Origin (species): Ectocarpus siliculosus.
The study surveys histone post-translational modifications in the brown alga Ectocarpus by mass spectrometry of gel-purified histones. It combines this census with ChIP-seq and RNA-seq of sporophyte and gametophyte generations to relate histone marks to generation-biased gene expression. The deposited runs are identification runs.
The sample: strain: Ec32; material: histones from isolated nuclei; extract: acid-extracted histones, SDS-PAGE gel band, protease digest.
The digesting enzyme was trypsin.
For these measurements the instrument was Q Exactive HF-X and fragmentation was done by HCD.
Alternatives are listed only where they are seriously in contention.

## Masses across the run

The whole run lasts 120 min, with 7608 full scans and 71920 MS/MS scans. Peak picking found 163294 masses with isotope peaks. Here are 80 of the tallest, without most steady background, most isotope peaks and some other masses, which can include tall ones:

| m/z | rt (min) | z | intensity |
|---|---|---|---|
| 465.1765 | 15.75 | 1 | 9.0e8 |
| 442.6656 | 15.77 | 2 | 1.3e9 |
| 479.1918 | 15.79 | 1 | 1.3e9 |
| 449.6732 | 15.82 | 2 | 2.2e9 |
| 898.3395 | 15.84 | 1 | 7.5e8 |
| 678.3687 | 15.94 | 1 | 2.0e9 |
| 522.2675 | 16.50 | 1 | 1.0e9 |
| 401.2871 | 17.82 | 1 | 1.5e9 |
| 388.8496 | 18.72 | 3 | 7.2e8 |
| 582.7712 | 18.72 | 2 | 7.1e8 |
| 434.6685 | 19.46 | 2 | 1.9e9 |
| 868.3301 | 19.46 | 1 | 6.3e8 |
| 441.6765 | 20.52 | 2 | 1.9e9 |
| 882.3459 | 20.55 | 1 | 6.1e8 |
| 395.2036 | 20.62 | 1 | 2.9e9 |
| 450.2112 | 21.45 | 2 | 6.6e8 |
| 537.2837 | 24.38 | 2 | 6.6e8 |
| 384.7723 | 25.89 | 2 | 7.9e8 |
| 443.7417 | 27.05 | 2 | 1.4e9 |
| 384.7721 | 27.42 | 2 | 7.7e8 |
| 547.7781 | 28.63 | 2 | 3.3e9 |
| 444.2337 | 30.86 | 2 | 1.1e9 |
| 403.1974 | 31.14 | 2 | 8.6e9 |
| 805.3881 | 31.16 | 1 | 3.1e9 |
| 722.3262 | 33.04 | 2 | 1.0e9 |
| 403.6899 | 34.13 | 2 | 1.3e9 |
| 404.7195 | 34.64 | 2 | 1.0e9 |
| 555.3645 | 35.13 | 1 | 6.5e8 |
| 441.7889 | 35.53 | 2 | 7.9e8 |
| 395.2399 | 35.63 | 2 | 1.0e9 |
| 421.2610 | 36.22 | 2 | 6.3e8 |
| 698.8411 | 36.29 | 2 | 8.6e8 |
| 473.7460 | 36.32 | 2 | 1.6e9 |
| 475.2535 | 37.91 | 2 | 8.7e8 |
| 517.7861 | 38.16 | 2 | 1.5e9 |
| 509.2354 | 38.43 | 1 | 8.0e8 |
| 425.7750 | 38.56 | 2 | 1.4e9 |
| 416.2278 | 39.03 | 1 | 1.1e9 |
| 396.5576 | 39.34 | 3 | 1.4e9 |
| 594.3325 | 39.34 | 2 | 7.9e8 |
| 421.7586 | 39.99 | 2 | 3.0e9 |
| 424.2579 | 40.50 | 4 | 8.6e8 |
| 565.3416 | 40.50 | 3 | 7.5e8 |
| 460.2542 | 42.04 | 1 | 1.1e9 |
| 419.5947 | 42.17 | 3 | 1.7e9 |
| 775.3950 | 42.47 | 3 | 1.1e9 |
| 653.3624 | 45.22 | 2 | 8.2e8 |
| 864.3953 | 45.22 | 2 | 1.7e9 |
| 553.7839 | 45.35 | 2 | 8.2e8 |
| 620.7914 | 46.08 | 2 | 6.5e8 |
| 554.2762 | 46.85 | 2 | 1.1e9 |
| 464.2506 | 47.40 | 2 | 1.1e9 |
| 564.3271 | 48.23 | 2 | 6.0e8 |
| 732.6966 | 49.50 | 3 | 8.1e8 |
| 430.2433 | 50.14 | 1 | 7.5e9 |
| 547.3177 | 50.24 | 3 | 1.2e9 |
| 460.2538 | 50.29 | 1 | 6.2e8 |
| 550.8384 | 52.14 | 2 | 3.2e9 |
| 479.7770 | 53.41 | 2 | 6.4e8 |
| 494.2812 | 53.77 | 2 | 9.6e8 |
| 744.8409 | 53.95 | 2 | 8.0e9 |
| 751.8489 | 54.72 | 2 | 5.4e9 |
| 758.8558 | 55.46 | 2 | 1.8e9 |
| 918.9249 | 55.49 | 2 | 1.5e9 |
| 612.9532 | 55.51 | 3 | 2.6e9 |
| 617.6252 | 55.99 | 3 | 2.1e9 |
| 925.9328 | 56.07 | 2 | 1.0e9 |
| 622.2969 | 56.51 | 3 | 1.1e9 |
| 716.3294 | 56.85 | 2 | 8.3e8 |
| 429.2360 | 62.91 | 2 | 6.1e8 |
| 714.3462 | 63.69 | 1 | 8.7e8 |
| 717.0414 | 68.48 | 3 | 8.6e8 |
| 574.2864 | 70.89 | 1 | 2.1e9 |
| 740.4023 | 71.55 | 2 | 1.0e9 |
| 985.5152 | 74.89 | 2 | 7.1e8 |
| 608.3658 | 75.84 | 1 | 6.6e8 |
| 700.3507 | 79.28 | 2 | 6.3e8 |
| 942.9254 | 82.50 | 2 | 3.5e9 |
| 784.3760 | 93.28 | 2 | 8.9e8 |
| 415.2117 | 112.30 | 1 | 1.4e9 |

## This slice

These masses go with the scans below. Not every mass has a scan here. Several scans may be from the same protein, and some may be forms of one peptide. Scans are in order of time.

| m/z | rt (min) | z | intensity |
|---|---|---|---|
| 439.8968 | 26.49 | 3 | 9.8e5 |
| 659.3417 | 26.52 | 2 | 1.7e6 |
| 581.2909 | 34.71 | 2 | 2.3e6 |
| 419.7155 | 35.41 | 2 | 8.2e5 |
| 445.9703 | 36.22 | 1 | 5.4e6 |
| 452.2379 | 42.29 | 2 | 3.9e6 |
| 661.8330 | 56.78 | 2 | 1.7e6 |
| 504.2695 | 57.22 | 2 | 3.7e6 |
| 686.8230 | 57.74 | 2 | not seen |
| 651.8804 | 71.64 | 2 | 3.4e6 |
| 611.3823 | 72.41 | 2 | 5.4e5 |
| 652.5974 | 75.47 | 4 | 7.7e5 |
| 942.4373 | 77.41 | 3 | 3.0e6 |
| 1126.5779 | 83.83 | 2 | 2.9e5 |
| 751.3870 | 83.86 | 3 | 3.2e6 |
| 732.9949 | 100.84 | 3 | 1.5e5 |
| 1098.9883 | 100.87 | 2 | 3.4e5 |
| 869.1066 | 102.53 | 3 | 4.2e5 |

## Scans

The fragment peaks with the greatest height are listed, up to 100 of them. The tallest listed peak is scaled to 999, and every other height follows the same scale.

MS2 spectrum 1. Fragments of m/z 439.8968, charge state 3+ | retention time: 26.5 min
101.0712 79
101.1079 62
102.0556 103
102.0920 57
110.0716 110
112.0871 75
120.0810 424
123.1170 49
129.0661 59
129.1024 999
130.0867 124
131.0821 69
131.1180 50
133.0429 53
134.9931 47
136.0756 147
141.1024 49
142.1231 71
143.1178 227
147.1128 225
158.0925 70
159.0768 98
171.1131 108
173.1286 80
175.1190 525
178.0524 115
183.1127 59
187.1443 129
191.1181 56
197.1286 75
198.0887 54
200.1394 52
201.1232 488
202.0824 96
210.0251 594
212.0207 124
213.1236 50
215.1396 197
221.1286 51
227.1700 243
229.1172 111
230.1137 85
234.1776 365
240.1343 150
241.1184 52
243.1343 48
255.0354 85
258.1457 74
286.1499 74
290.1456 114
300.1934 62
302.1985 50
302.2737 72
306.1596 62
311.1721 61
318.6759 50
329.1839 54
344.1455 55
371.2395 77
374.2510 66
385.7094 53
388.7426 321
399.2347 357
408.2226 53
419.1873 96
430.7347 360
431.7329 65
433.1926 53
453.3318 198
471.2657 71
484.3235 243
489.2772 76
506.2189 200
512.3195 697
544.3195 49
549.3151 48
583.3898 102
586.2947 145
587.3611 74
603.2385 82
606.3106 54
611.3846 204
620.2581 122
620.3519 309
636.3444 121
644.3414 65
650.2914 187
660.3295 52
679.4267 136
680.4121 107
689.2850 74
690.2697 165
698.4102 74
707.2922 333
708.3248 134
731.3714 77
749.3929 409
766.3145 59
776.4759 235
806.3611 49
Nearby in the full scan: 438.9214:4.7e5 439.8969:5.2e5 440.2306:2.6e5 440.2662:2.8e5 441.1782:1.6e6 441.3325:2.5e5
Proposed peptide: RELIVSNSEDR
Reliability: 99%
From: Coatomer subunit alpha (CPC23, D8LL95)
Annotated peaks: 512.3195: b(4), 175.1190: y(1), 399.2347: b(3), 707.2922: y(6), 484.3235: a(4), 611.3846: b(5), 506.2189: y(4), 690.2697: y(6)-17, 620.2581: y(5), 290.1456: y(2), 680.4121: b(6)-18, 102.0556: immonium E, 583.3898: a(5), 419.1873: y(3), 603.2385: y(5)-17, 371.2395: a(3), 112.0871: immonium R-17, 698.4102: b(6), 286.1499: b(2), 689.2850: y(6)-18, 158.0925: y(1)-17, 300.1934: internal IVS, 191.1181: b(3)-18^2+, 806.3611: y(7)

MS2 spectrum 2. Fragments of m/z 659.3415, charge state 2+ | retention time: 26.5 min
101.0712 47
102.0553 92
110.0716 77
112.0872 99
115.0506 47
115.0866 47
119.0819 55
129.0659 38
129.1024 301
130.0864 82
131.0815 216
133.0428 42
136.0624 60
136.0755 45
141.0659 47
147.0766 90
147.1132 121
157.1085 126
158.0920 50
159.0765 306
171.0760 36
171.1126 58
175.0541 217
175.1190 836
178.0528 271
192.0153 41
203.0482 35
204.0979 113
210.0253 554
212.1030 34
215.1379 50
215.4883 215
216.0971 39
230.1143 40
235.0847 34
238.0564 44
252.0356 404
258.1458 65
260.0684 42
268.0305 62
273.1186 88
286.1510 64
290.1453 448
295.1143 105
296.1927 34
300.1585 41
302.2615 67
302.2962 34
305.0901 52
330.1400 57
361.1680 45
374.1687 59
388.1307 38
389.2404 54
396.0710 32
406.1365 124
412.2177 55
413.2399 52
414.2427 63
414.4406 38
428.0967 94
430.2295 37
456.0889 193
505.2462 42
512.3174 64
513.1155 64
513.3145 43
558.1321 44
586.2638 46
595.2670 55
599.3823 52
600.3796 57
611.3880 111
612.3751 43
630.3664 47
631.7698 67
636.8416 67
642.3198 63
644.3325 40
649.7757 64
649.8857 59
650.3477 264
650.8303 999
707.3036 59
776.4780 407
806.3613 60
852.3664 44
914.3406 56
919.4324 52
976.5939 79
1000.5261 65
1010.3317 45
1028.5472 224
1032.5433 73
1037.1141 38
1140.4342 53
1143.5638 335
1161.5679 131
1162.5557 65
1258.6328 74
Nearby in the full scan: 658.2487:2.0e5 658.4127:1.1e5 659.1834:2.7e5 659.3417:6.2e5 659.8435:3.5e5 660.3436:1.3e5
The same neutral mass as scan 1, at another charge and at about the same time. Recurring here: scan 1's b(2), b(4), b(5), y(1), y(2), y(6) and y(7).
Proposed peptide: RELIVSNSEDR
Reliability: 99%
From: Coatomer subunit alpha (CPC23, D8LL95)
Annotated peaks: 650.8303: precursor-17^2+, 175.1190: y(1), 290.1453: y(2), 1143.5638: b(10), 650.3477: precursor-18^2+, 1028.5472: b(9), 1161.5679: y(10), 157.1085: y(1)-18, 611.3880: b(5), 112.0872: immonium R-17, 102.0553: immonium E, 273.1186: y(2)-17, 1032.5433: y(9), 512.3174: b(4), 286.1510: b(2), 806.3613: y(7), 707.3036: y(6), 919.4324: y(8), 158.0920: y(1)-17

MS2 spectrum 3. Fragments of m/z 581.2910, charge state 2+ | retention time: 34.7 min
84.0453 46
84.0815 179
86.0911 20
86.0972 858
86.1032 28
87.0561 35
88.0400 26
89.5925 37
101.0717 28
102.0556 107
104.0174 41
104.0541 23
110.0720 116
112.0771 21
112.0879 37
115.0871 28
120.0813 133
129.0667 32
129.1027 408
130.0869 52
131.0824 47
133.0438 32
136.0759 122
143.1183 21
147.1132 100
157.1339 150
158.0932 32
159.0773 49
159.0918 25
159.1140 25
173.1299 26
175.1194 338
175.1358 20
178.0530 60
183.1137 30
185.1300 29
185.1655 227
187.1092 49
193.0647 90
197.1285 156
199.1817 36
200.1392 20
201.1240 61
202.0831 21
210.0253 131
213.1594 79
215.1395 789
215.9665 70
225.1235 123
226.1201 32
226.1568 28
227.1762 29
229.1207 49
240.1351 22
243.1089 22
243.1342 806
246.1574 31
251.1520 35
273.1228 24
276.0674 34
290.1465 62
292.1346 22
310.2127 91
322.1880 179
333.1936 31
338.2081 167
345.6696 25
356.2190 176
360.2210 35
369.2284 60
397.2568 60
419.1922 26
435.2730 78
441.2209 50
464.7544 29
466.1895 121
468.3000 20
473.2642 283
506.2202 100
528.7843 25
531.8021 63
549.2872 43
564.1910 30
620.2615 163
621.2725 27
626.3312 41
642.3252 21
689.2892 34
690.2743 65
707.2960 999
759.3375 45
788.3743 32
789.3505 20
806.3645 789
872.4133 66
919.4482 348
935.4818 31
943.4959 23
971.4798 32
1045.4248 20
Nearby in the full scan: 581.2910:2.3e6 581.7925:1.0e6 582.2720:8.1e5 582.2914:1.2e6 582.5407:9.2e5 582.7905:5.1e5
Compared with scan 2, this peptide measures about 156.10 Da lighter. Recurring here: scan 2's y(1), y(2), y(6), y(7) and y(8). Shifted by that mass: that scan's b(4) to 356.2190 (b(3) here).
Proposed peptide: ELIVSNSEDR
Reliability: 99%
From: Coatomer subunit alpha (CPC23, D8LL95)
Annotated peaks: 707.2960: y(6), 86.0972: immonium L/I, 243.1342: b(2), 215.1395: a(2), 806.3645: y(7), 919.4482: y(8), 175.1194: y(1), 185.1655: internal IV-28, 356.2190: b(3), 338.2081: b(3)-18, 620.2615: y(5), 225.1235: b(2)-18, 102.0556: a(1), 506.2202: y(4), 213.1594: internal IV, 690.2743: y(6)-17, 290.1465: y(2), 187.1092: internal VS, 84.0453: immonium E-18, 112.0879: immonium R-17, 199.1817: internal LI-28, 87.0561: immonium N, 689.2892: y(6)-18, 158.0932: y(1)-17, 227.1762: internal LI, 419.1922: y(3), 88.0400: immonium D, 159.1140: internal VS-28, 273.1228: y(2)-17, 202.0831: internal SN

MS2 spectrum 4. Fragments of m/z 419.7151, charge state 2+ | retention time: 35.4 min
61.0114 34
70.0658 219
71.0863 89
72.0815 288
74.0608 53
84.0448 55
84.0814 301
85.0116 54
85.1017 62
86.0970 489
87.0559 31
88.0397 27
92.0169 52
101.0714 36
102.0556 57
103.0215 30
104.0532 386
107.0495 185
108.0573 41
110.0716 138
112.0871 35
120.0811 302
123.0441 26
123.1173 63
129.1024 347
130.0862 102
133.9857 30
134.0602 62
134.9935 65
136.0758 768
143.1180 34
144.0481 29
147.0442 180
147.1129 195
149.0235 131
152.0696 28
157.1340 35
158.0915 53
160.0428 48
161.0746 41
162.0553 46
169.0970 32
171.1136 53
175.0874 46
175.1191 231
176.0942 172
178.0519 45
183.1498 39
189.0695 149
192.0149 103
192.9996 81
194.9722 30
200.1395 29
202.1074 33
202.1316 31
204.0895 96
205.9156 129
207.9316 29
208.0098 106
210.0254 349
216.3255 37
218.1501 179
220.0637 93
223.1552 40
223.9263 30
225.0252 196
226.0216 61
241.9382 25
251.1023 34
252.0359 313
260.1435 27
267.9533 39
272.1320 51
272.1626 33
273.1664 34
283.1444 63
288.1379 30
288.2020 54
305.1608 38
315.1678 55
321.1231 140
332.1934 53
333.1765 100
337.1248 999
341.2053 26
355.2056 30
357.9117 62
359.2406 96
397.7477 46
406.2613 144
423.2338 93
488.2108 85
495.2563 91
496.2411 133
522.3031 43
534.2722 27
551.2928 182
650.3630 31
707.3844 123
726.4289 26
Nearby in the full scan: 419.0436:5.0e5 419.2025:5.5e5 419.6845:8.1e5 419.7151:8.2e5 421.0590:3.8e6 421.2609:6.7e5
Proposed peptide: MGVQTFR
Reliability: 98%
From: Coatomer subunit alpha (CPC23, D8LL95)
Annotated peaks: 104.0532: immonium M, 120.0811: immonium F, 72.0815: immonium V, 175.1191: y(1), 551.2928: y(4), 189.0695: b(2), 707.3844: y(6), 423.2338: y(3), 84.0448: immonium Q-17, 74.0608: immonium T, 158.0915: y(1)-17, 161.0746: a(2), 305.1608: y(2)-17, 101.0714: immonium Q, 112.0871: immonium R-17, 650.3630: y(5), 288.1379: b(3), 260.1435: a(3), 534.2722: y(4)-17

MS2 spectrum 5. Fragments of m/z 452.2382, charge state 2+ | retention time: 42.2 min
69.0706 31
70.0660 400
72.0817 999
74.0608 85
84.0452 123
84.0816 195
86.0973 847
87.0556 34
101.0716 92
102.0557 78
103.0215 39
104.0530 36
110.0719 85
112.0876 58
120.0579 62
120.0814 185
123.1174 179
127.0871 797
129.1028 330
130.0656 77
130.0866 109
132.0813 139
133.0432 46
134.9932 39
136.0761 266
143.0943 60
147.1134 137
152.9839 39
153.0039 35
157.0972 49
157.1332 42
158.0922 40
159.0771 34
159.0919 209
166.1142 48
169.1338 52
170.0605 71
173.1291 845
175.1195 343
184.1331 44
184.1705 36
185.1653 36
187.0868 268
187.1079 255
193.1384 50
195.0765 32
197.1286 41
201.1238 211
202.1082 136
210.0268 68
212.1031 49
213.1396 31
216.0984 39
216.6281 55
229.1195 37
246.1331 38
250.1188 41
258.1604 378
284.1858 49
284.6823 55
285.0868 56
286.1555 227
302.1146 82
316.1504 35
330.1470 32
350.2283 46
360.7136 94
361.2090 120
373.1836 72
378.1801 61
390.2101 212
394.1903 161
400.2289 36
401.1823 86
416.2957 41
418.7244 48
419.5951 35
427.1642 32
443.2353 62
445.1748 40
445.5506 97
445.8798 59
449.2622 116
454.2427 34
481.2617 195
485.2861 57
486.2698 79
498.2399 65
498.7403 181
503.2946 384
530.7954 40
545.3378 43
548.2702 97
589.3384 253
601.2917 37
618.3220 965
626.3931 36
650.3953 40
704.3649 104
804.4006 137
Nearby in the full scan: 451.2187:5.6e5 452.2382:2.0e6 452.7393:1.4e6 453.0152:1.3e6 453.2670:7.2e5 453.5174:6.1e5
Proposed peptide: VWDISQR
Reliability: 99%
From: Coatomer subunit alpha (CPC23, D8LL95)
Annotated peaks: 72.0817: immonium V, 618.3220: y(5), 86.0973: immonium L/I, 503.2946: y(4), 258.1604: a(2), 175.1195: y(1), 286.1555: b(2), 390.2101: y(3), 159.0919: immonium W, 394.1903: y(6)-17^2+, 804.4006: y(6), 84.0452: immonium Q-17, 101.0716: immonium Q, 401.1823: b(3), 486.2698: y(4)-17, 373.1836: a(3), 443.2353: precursor-18^2+, 112.0876: immonium R-17, 485.2861: y(4)-18, 158.0922: y(1)-17, 316.1504: internal DIS

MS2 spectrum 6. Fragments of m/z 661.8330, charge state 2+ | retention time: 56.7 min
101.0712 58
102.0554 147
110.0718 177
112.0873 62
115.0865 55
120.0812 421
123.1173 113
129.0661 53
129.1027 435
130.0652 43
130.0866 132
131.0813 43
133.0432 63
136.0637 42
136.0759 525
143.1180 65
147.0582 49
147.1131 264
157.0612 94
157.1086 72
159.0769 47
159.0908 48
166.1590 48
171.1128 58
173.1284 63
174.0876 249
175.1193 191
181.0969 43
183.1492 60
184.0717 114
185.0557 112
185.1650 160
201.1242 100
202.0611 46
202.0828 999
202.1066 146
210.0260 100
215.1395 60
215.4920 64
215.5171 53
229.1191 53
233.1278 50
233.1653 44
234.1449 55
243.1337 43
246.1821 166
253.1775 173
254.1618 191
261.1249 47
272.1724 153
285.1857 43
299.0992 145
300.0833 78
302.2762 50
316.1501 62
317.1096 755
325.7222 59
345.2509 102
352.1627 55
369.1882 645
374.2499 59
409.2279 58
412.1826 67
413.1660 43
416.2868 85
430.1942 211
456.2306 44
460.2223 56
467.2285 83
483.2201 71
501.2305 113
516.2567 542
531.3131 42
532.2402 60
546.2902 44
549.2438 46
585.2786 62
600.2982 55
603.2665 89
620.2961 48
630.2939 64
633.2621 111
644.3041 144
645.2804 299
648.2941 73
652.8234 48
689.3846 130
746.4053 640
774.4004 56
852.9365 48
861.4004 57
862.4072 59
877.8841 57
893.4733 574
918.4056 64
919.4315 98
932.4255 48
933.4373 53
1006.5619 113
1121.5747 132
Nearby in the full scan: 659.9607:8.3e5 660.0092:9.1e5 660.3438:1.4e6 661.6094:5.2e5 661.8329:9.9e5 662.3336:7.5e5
Proposed peptide: NSDLFGGTDAVVK
Reliability: 99%
From: Coatomer subunit alpha (CPC23, D8LL95)
Annotated peaks: 202.0828: b(2), 317.1096: b(3), 746.4053: y(8), 893.4733: y(9), 129.1027: y(1)-18, 120.0812: immonium F, 147.1131: y(1), 174.0876: a(2), 430.1942: b(4), 246.1821: y(2), 299.0992: b(3)-18, 130.0866: y(1)-17, 689.3846: y(7), 184.0717: b(2)-18, 1006.5619: y(10), 185.0557: b(2)-17, 345.2509: y(3), 201.1242: internal DL-28, 416.2868: y(4), 300.0833: b(3)-17, 412.1826: b(4)-18, 143.1180: internal AV-28, 316.1501: internal SDL, 171.1128: internal AV, 229.1191: internal DL, 652.8234: precursor-18^2+, 159.0769: internal GT, 413.1660: b(4)-17, 131.0813: internal GT-28, 531.3131: y(5)

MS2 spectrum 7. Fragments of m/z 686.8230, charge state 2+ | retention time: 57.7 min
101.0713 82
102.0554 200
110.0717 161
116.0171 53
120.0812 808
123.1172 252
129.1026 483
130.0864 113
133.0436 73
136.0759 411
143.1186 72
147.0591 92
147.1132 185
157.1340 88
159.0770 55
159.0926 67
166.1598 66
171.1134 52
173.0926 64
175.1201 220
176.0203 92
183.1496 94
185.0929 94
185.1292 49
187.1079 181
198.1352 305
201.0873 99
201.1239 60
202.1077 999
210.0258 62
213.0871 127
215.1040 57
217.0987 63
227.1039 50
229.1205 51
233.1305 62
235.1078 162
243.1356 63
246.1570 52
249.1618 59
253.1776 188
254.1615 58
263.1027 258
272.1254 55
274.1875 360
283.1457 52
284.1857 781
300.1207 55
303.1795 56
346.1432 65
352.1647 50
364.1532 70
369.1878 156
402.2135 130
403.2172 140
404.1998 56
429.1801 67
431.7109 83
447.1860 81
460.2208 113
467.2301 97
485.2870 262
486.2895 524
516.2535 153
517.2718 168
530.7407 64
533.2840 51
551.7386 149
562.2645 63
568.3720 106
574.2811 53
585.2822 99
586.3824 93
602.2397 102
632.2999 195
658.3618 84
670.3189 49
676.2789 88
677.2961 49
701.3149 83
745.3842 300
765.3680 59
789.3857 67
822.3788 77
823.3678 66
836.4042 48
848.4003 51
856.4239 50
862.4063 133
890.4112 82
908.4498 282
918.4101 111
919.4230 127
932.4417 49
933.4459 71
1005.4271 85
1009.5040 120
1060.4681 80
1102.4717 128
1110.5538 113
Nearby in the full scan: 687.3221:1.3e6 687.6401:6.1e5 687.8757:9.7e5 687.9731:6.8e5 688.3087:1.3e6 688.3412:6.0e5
Proposed peptide: FDTTYLDQDVR
Reliability: 99%
From: Plastid lipid-associated protein/fibrillin conserved domain-containing protein (Esi_0161_0040, D7FLU6)
Annotated peaks: 120.0812: immonium F, 136.0759: immonium Y, 274.1875: y(2), 745.3842: y(6), 908.4498: y(7), 263.1027: b(2), 175.1201: y(1), 632.2999: y(5), 517.2718: y(4), 235.1078: a(2), 1009.5040: y(8), 1110.5538: y(9), 101.0713: immonium Q, 447.1860: b(4)-18, 364.1532: b(3), 346.1432: b(3)-18

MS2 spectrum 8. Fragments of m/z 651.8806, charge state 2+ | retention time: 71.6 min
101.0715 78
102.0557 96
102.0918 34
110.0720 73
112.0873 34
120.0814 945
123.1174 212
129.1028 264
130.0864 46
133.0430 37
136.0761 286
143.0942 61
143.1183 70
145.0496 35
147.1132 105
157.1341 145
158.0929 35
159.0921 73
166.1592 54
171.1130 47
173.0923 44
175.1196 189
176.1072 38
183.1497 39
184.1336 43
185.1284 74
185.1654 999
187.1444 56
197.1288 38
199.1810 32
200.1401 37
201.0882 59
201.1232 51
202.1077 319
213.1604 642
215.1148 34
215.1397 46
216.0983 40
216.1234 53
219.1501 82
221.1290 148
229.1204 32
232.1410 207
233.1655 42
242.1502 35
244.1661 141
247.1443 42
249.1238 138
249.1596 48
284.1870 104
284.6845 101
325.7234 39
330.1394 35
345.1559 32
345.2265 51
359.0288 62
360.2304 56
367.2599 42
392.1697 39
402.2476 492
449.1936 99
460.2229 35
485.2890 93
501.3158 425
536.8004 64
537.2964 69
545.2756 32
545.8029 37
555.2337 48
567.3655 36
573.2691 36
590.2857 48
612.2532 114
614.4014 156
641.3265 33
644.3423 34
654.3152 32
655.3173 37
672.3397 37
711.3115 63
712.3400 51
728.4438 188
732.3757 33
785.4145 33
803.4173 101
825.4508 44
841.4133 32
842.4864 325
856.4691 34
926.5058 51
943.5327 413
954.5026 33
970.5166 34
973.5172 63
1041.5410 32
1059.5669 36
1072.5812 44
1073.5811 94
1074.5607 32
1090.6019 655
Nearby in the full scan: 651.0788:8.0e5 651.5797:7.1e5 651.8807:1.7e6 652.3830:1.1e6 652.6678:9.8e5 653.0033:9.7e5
Proposed peptide: LVFTNNLVGLGR
Reliability: 99%
From: Plastid lipid-associated protein/fibrillin conserved domain-containing protein (Esi_0161_0040, D7FLU6)
Annotated peaks: 185.1654: a(2), 120.0814: immonium F, 1090.6019: y(10), 213.1604: b(2), 402.2476: y(4), 501.3158: y(5), 943.5327: y(9), 842.4864: y(8), 232.1410: y(2), 175.1196: y(1), 728.4438: y(7), 614.4014: y(6), 221.1290: internal FT-28, 249.1238: internal FT, 1073.5811: y(10)-17, 219.1501: internal VF-28, 143.1183: internal GL-28, 537.2964: y(10)-17^2+, 536.8004: y(10)-18^2+, 360.2304: b(3), 926.5058: y(9)-17, 345.2265: y(3), 171.1130: internal GL, 247.1443: internal VF, 216.0983: internal TN, 672.3397: b(6)-17, 545.8029: y(10)^2+, 158.0929: y(1)-17, 330.1394: internal TNN, 112.0873: immonium R-17, 215.1148: y(2)-17, 785.4145: b(7)-17
Probable co-eluting peptide: AEQAVAAAEAAGIAEVEEVK/3 at m/z 652.67, with 147.1132: y(1), 201.0882: b(2), 641.3265: b(7), 732.3757: y(6), 803.4173: y(7), 841.4133: b(9), 973.5172: y(9)

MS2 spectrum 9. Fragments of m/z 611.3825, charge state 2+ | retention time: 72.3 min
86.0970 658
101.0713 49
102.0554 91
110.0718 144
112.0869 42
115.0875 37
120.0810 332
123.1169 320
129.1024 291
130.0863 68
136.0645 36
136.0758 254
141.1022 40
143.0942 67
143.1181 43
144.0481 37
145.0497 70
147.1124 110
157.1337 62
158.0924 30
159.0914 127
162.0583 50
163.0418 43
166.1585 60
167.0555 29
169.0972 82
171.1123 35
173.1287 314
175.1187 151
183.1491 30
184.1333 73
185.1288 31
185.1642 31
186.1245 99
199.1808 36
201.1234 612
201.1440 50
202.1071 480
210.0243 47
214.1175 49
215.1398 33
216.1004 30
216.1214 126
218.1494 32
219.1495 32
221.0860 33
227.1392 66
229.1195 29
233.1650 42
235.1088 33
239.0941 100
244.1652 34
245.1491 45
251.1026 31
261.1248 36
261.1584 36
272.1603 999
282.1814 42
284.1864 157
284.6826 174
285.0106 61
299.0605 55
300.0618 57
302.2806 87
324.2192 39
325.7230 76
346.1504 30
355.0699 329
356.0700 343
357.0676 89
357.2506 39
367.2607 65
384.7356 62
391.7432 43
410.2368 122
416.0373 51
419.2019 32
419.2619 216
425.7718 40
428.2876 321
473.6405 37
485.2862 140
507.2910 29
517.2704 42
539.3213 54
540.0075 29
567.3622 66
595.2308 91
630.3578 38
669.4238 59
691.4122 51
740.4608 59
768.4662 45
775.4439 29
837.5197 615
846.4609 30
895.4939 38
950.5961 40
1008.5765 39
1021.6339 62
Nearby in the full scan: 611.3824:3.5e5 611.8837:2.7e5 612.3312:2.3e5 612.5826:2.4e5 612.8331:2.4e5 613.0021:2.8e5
Proposed peptide: SLALPALQPLAK
Reliability: 99%
From: Plastid lipid-associated protein/fibrillin conserved domain-containing protein (Esi_0161_0040, D7FLU6)
Annotated peaks: 272.1603: b(3), 86.0970: immonium L/I, 837.5197: y(8), 201.1234: b(2), 428.2876: y(4), 173.1287: a(2), 129.1024: y(1)-18, 419.2619: y(8)^2+, 410.2368: internal PALQ, 147.1124: y(1), 130.0863: y(1)-17, 1021.6339: y(10), 669.4238: y(6), 740.4608: y(7), 539.3213: y(5)-17, 101.0713: immonium Q, 282.1814: internal ALP, 950.5961: y(9), 244.1652: a(3), 218.1494: y(2), 507.2910: internal PALQP

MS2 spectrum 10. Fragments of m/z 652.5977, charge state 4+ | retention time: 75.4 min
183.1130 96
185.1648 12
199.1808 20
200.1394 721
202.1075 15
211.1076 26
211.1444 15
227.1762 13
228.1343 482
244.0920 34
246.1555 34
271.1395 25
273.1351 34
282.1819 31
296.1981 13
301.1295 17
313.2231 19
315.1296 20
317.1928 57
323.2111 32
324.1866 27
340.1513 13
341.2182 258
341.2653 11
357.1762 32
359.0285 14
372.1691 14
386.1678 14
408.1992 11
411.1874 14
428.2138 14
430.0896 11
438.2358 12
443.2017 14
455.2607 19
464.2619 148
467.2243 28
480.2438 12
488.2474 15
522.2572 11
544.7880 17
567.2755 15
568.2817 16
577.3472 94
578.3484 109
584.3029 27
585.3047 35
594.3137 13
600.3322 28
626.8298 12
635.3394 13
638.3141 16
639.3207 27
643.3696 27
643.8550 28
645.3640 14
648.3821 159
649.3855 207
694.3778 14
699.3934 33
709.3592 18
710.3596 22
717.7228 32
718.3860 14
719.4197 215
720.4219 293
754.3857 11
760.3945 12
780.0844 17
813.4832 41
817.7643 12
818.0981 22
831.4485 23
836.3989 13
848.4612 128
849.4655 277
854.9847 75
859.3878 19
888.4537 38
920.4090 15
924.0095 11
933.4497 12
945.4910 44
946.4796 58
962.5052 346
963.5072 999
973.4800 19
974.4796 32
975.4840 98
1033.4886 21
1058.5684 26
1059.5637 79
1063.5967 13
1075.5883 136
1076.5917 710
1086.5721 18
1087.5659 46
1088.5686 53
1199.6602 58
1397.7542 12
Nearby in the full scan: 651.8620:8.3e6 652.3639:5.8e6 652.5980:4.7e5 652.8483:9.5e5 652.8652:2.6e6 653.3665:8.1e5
Proposed peptide: GVNWASFHPTLPLVISGADDRQVK
Reliability: 90%
From: Coatomer subunit alpha (CPC23, D8LL95)
Annotated peaks: 975.4840: y(9), 854.9847: y(16)^2+, 1088.5686: y(10), 888.4537: y(8), 699.3934: y(13)^2+, 717.7228: y(20)^3+, 271.1395: b(3), 818.0981: y(22)^3+ isotope, 544.7880: y(10)^2+, 488.2474: y(9)^2+, 645.3640: y(5), 760.3945: y(6), 817.7643: y(22)^3+
Probable co-eluting peptide: NLLNEAAIFAAR/2 at m/z 651.86, with 228.1343: b(2), 246.1555: y(2), 317.1928: y(3), 341.2182: b(3), 455.2607: b(4), 464.2619: y(4), 577.3472: y(5), 584.3029: b(5), 648.3821: y(6), 719.4197: y(7), 848.4612: y(8), 962.5052: y(9), 1075.5883: y(10)

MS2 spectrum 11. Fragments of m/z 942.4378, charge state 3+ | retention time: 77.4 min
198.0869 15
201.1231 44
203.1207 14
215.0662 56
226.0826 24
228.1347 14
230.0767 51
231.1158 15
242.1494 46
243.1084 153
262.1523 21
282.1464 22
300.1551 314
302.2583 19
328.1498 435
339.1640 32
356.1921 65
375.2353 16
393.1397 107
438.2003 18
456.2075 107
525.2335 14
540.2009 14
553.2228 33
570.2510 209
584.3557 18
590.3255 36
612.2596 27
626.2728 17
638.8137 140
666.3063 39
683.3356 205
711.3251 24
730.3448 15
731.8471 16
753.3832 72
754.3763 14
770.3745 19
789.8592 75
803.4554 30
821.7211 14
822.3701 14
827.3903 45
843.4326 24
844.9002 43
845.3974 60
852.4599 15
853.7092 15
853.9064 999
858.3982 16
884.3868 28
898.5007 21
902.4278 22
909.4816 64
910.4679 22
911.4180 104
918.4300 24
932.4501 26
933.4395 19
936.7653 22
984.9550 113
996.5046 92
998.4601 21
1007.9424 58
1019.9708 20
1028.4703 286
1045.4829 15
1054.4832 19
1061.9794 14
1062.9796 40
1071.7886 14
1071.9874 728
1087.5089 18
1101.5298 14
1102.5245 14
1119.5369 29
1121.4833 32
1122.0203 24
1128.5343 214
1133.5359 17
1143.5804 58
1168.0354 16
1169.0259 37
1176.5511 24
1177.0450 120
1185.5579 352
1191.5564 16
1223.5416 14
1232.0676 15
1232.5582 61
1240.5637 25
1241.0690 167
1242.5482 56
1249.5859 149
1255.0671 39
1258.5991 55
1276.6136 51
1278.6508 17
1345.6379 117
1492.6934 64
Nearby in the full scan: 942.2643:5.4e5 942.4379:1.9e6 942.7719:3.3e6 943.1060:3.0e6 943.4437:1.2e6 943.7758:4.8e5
Proposed peptide: [Acetyl]-GDIQNLSSFDPFADSQEERRDQTK
Reliability: 99%
From: Eukaryotic translation initiation factor 1-SUI1 (EIF1, D7G2M4)
Annotated peaks: 853.9064: y(14)^2+, 1071.9874: y(18)^2+, 328.1498: b(3), 1185.5579: y(20)^2+, 300.1551: a(3), 1028.4703: y(17)^2+, 1128.5343: y(19)^2+, 570.2510: b(5), 683.3356: b(6), 1241.0690: y(21)-17^2+, 243.1084: internal QN, 1249.5859: y(21)^2+, 638.8137: y(10)^2+, 1177.0450: y(20)-17^2+, 984.9550: y(16)^2+, 456.2075: b(4), 911.4180: y(15)^2+, 356.1921: internal IQN, 845.3974: y(14)-17^2+, 215.0662: b(2), 1258.5991: y(10)-18, 1276.6136: y(10), 242.1494: internal IQ, 201.1231: internal LS, 844.9002: y(14)-18^2+, 1062.9796: y(18)-18^2+, 666.3063: b(6)-17, 553.2228: b(5)-17, 803.4554: y(6), 1119.5369: y(19)-18^2+, 1240.5637: y(21)-18^2+, 1176.5511: y(20)-18^2+, 936.7653: precursor-17^3+, 902.4278: y(15)-18^2+, 1019.9708: y(17)-17^2+, 770.3745: b(7), 438.2003: b(4)-18, 731.8471: y(12)^2+, 1168.0354: b(20)^2+, 228.1347: internal NL
Probable co-eluting peptide: NDYFSDFSGVYSQISR/2 at m/z 942.92, with 230.0767: b(2), 262.1523: y(2), 375.2353: y(3), 393.1397: b(3), 590.3255: y(5), 753.3832: y(6), 852.4599: y(7), 909.4816: y(8), 996.5046: y(9), 1143.5804: y(10), 1345.6379: y(12)

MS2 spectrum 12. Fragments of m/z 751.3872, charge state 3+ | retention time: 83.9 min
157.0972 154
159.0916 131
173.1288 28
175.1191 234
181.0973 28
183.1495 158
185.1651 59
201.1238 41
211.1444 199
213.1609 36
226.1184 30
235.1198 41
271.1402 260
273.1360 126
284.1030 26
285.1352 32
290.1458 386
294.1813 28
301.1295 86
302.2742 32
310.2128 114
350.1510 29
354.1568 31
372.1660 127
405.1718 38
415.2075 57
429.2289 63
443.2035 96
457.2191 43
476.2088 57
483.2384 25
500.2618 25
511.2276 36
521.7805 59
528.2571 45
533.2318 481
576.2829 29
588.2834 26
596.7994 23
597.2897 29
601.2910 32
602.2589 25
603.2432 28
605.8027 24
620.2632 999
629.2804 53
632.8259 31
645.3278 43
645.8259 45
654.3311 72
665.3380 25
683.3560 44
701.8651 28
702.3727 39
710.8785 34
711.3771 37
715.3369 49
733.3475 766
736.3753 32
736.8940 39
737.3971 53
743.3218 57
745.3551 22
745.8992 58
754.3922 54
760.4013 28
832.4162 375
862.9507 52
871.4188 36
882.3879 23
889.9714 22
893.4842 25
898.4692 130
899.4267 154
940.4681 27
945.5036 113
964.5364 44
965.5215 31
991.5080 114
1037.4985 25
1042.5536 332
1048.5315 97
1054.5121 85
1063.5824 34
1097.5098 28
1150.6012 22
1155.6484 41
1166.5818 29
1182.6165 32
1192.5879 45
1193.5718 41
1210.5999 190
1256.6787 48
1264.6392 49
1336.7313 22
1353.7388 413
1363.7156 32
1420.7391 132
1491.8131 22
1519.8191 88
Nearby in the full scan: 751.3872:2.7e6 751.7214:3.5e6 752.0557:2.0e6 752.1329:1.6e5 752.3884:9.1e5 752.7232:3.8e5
Against scan 10, this peptide measures about 355.22 Da lighter. Recurring here: scan 10's b(3). Moved by the same mass: that scan's y(5) to 290.1458 (y(2) here), y(6) to 405.1718 (y(3) here), y(8) to 533.2318 (y(5) here), y(9) to 620.2632 (y(6) here), y(10) to 733.3475 (y(7) here).
Proposed peptide: GVNWASFHPTLPLVISGADDR
Reliability: 99%
From: Coatomer subunit alpha (CPC23, D8LL95)
Annotated peaks: 620.2632: y(6), 733.3475: y(7), 533.2318: y(5), 1353.7388: y(13), 290.1458: y(2), 832.4162: y(8), 1042.5536: y(10), 271.1402: b(3), 175.1191: y(1), 211.1444: internal LP, 1210.5999: b(11), 183.1495: internal LP-28, 157.0972: b(2), 1420.7391: b(13), 159.0916: immonium W, 898.4692: y(17)^2+, 372.1660: internal NWA, 273.1360: internal NW-28, 310.2128: internal PLV, 991.5080: y(18)^2+, 945.5036: y(9), 1048.5315: y(19)^2+, 443.2035: internal ASFH, 1519.8191: b(14), 301.1295: internal NW, 654.3311: b(12)^2+, 185.1651: internal LV-28, 521.7805: y(10)^2+, 745.8992: y(14)^2+, 476.2088: y(4), 737.3971: y(14)-18^2+ isotope, 862.9507: y(16)^2+, 715.3369: y(7)-18, 1256.6787: y(12), 645.8259: b(12)-18^2+ isotope, 528.2571: b(5), 1192.5879: b(11)-18, 645.3278: b(12)-18^2+, 457.2191: b(4), 1193.5718: b(11)-17, 201.1238: internal IS, 235.1198: internal HP, 702.3727: b(13)-18^2+ isotope, 736.8940: y(14)-18^2+, 405.1718: y(3), 711.3771: b(13)^2+ isotope, 511.2276: b(5)-17, 213.1609: internal LV, 710.8785: b(13)^2+, 285.1352: internal FH, 603.2432: y(6)-17, 173.1288: internal IS-28, 701.8651: b(13)-18^2+, 1097.5098: b(10), 760.4013: b(14)^2+, 602.2589: y(6)-18, 500.2618: a(5), 483.2384: internal FHPT, 605.8027: b(11)^2+, 596.7994: b(11)-18^2+, 882.3879: b(8)-17, 1491.8131: a(14)

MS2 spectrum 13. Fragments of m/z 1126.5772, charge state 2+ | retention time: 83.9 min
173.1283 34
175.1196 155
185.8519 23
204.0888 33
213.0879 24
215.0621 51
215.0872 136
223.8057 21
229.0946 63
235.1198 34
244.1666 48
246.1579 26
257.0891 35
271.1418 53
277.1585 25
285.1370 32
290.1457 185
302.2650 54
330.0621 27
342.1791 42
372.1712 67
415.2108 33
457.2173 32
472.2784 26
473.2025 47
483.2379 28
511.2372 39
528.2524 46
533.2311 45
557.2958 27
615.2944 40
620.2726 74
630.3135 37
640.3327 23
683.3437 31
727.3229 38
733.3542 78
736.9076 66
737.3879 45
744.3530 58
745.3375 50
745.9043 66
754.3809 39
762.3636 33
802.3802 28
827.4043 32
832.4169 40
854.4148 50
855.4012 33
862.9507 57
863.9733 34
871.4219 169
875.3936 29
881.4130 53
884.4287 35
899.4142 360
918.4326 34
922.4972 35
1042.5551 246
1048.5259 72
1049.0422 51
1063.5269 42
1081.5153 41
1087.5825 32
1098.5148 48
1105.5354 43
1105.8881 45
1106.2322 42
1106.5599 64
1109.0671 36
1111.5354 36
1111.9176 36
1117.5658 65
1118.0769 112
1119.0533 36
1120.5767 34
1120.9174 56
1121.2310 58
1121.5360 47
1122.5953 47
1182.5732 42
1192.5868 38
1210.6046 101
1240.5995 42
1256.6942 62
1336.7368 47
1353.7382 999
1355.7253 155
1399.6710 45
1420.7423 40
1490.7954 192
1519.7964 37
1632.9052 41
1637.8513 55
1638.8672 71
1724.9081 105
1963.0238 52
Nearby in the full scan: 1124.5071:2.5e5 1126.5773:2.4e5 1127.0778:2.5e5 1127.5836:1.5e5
Same neutral mass as scan 12, at another charge and at about the same time. Recurring here: that scan's y(7), y(8), y(10), y(12), y(13), y(14)^2+, y(16)^2+ and y(19)^2+.
Proposed peptide: GVNWASFHPTLPLVISGADDR
Reliability: 99%
From: Coatomer subunit alpha (CPC23, D8LL95)
Annotated peaks: 1353.7382: y(13), 899.4142: b(8), 1042.5551: y(10), 1490.7954: y(14), 290.1457: y(2), 871.4219: a(8), 175.1196: y(1), 1118.0769: precursor-17^2+, 1724.9081: y(16), 1210.6046: b(11), 733.3542: y(7), 620.2726: y(6), 1048.5259: y(19)^2+, 1638.8672: y(15) isotope, 745.9043: y(14)^2+, 736.9076: y(14)-18^2+, 1117.5658: precursor-18^2+, 1256.6942: y(12), 744.3530: b(7)-18, 862.9507: y(16)^2+, 1637.8513: y(15), 271.1418: b(3), 881.4130: b(8)-18, 1963.0238: b(19), 745.3375: b(7)-17, 1336.7368: y(13)-17, 528.2524: b(5), 737.3879: y(14)-17^2+, 533.2311: y(5), 1632.9052: b(15), 832.4169: y(8), 615.2944: b(6), 1420.7423: b(13), 511.2372: b(5)-17, 1192.5868: b(11)-18, 1519.7964: b(14), 235.1198: internal HP, 762.3636: b(7), 457.2173: b(4), 285.1370: internal FH, 483.2379: internal FHPT

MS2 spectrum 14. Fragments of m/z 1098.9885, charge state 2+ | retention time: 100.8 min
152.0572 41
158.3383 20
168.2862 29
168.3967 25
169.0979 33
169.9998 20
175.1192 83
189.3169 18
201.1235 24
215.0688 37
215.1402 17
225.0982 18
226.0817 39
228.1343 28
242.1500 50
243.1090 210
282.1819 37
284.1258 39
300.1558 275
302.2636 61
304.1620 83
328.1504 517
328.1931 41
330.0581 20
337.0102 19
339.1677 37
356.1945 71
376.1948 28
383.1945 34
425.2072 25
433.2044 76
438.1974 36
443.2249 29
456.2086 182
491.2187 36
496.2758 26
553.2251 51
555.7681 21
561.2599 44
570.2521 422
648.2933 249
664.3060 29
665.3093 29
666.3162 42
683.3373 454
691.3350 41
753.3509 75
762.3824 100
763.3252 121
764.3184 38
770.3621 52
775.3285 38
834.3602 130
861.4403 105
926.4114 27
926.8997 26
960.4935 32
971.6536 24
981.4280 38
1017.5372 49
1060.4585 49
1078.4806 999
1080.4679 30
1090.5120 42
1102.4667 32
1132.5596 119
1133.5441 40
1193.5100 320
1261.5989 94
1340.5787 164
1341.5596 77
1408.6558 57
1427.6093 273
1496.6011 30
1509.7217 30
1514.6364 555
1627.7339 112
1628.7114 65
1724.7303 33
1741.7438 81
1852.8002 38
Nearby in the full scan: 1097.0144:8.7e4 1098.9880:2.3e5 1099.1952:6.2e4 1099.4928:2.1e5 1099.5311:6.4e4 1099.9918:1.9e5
Against scan 11, the neutral mass is about 628.33 Da lighter. Recurring here: that scan's b(2), b(3), b(4), b(5), b(6) and b(7). Moved by the same mass: that scan's y(10) to 648.2933 (y(5) here).
Proposed peptide: [Acetyl]-GDIQNLSSFDPFADSQEER
Reliability: 99%
From: Eukaryotic translation initiation factor 1-SUI1 (EIF1, D7G2M4)
Annotated peaks: 1078.4806: y(9), 1514.6364: y(13), 328.1504: b(3), 683.3373: b(6), 570.2521: b(5), 1193.5100: y(10), 300.1558: a(3), 1427.6093: y(12), 648.2933: y(5), 243.1090: internal QN, 456.2086: b(4), 1340.5787: y(11), 834.3602: y(7), 763.3252: y(6), 1627.7339: y(14), 304.1620: y(2), 175.1192: y(1), 433.2044: y(3), 356.1945: internal IQN, 770.3621: b(7), 553.2251: b(5)-17, 242.1500: internal IQ, 561.2599: y(4), 666.3162: b(6)-17, 1852.8002: y(16)-17, 981.4280: y(8), 215.0688: b(2), 438.1974: b(4)-18, 1724.7303: y(15)-17, 1102.4667: b(10)-17, 443.2249: internal QNLS, 228.1343: internal NL, 926.4114: y(16)-18^2+, 926.8997: y(16)-17^2+, 201.1235: internal LS

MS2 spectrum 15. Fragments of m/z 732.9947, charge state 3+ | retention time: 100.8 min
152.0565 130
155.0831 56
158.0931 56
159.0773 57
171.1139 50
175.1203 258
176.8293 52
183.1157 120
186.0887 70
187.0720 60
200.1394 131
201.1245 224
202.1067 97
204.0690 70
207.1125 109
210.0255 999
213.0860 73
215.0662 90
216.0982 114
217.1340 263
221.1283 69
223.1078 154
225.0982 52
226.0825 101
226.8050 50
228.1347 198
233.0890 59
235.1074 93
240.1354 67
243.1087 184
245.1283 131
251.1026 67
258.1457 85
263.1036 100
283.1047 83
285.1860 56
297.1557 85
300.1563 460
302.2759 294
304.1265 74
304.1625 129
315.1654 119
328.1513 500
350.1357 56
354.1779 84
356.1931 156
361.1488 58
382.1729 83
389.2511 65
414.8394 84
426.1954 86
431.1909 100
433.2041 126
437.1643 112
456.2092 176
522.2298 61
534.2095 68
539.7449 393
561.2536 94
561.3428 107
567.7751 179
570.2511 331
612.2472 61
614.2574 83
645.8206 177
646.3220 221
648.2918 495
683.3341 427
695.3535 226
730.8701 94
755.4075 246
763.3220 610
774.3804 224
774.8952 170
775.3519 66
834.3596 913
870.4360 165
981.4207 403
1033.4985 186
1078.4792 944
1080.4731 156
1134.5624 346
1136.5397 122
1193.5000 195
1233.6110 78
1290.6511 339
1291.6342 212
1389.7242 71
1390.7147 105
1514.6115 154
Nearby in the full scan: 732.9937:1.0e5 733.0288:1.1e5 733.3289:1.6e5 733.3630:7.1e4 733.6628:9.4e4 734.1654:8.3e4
Same neutral mass as scan 14, in a different charge state and at about the same time. Shared peaks include that scan's y(3), y(4), y(5), y(6), y(7), y(8), y(9) and y(10).
Proposed peptide: [Acetyl]-GDIQNLSSFDPFADSQEER
Reliability: 99%
From: Eukaryotic translation initiation factor 1-SUI1 (EIF1, D7G2M4)
Annotated peaks: 1078.4792: y(9), 834.3596: y(7), 763.3220: y(6), 328.1513: b(3), 648.2918: y(5), 300.1563: a(3), 683.3341: b(6), 981.4207: y(8), 539.7449: y(9)^2+, 570.2511: b(5), 217.1340: internal PF-28, 175.1203: y(1), 201.1245: internal LS, 228.1347: internal NL, 1193.5000: y(10), 243.1087: internal QN, 456.2092: b(4), 356.1931: internal IQN, 200.1394: internal NL-28, 245.1283: internal PF, 304.1625: y(2), 433.2041: y(3), 315.1654: internal NLS, 216.0982: internal SQ, 437.1643: internal SSFD, 207.1125: internal SF-28, 263.1036: internal FD, 431.1909: internal DPFA, 561.2536: y(4), 235.1074: internal SF, 215.0662: b(2), 297.1557: internal NLS-18, 213.0860: internal DP, 187.0720: a(2), 158.0931: y(1)-17, 350.1357: internal SFD

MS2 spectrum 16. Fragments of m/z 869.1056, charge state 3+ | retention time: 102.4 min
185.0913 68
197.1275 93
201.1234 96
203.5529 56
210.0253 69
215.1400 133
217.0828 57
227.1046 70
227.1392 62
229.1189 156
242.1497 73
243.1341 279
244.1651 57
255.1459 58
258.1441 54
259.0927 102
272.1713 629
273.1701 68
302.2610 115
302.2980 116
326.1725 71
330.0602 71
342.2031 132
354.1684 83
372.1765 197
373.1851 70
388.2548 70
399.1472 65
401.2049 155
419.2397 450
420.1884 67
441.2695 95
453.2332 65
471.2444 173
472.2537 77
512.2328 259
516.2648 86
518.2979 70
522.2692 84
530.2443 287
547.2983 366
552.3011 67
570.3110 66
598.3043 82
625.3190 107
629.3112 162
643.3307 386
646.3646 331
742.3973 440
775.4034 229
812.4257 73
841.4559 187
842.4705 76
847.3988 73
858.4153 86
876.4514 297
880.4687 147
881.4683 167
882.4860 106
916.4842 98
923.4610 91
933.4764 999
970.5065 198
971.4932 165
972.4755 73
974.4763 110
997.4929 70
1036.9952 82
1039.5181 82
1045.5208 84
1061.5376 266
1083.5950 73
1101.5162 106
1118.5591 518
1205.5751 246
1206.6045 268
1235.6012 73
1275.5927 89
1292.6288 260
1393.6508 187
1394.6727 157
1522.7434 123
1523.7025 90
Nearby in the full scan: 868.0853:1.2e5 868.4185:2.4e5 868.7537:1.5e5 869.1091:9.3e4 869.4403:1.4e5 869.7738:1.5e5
Proposed peptide: SAIEELVVELETSSGQGTEVQFPR
Reliability: 99%
From: Plastid lipid-associated protein/fibrillin conserved domain-containing protein (Esi_0161_0040, D7FLU6)
Annotated peaks: 933.4764: y(8), 272.1713: y(2), 1118.5591: y(10), 419.2397: y(3), 742.3973: b(7), 643.3307: b(6), 547.2983: y(4), 646.3646: y(5), 876.4514: y(7), 530.2443: b(5), 243.1341: internal IE, 1061.5376: y(9), 1292.6288: y(12), 512.2328: b(5)-18, 1205.5751: y(11), 775.4034: y(6), 970.5065: b(9), 372.1765: internal IEE, 841.4559: b(8), 1393.6508: y(13), 471.2444: internal EELV, 229.1189: internal VE, 401.2049: b(4), 215.1400: internal IE-28, 342.2031: internal ELV, 625.3190: b(6)-18, 1101.5162: y(10)-17, 259.0927: internal EE, 201.1234: internal VE-28, 441.2695: internal ELVV, 923.4610: y(17)-18^2+, 1275.5927: y(12)-17, 522.2692: y(9)-18^2+, 354.1684: internal IEE-18, 472.2537: internal VQFP, 1083.5950: b(10), 373.1851: internal QFP, 255.1459: y(2)-17, 244.1651: a(3)

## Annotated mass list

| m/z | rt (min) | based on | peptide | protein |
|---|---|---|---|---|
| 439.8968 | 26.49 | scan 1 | RELIVSNSEDR | CPC23 |
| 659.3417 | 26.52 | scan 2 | RELIVSNSEDR | CPC23 |
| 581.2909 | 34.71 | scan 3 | ELIVSNSEDR | CPC23 |
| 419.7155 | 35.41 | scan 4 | MGVQTFR | CPC23 |
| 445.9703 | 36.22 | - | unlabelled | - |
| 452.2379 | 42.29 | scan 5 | VWDISQR | CPC23 |
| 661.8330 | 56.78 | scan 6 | NSDLFGGTDAVVK | CPC23 |
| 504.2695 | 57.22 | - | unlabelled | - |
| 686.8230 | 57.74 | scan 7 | FDTTYLDQDVR | Plastid lipid-associated protein/fibrillin conserved domain-containing protein (D7FLU6) |
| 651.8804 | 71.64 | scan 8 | LVFTNNLVGLGR | Plastid lipid-associated protein/fibrillin conserved domain-containing protein (D7FLU6) |
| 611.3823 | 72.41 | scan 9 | SLALPALQPLAK | Plastid lipid-associated protein/fibrillin conserved domain-containing protein (D7FLU6) |
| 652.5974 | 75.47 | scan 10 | GVNWASFHPTLPLVISGADDRQVK | CPC23 |
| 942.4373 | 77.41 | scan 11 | [Acetyl]-GDIQNLSSFDPFADSQEERRDQTK | EIF1 |
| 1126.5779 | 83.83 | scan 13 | GVNWASFHPTLPLVISGADDR | CPC23 |
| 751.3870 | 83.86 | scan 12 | GVNWASFHPTLPLVISGADDR | CPC23 |
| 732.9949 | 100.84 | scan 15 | [Acetyl]-GDIQNLSSFDPFADSQEER | EIF1 |
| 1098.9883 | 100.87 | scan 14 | [Acetyl]-GDIQNLSSFDPFADSQEER | EIF1 |
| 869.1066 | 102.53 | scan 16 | SAIEELVVELETSSGQGTEVQFPR | Plastid lipid-associated protein/fibrillin conserved domain-containing protein (D7FLU6) |

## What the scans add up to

- Scans 1, 2, 3, 4, 5, 6, 10, 12 and 13: 7 peptides of Coatomer subunit alpha (CPC23, D8LL95). These scans cover residues 189-201, 210-233, 264-274 and 278-291 of its 1258 residues.
- Scans 7, 8, 9 and 16: 4 peptides of Plastid lipid-associated protein/fibrillin conserved domain-containing protein (Esi_0161_0040, D7FLU6). These scans cover residues 106-129, 140-151, 248-259 and 265-275 of its 291 residues.
- Scans 11, 14 and 15: 2 peptides of Eukaryotic translation initiation factor 1-SUI1 (EIF1, D7G2M4). These scans cover residues 2-25 of its 108 residues.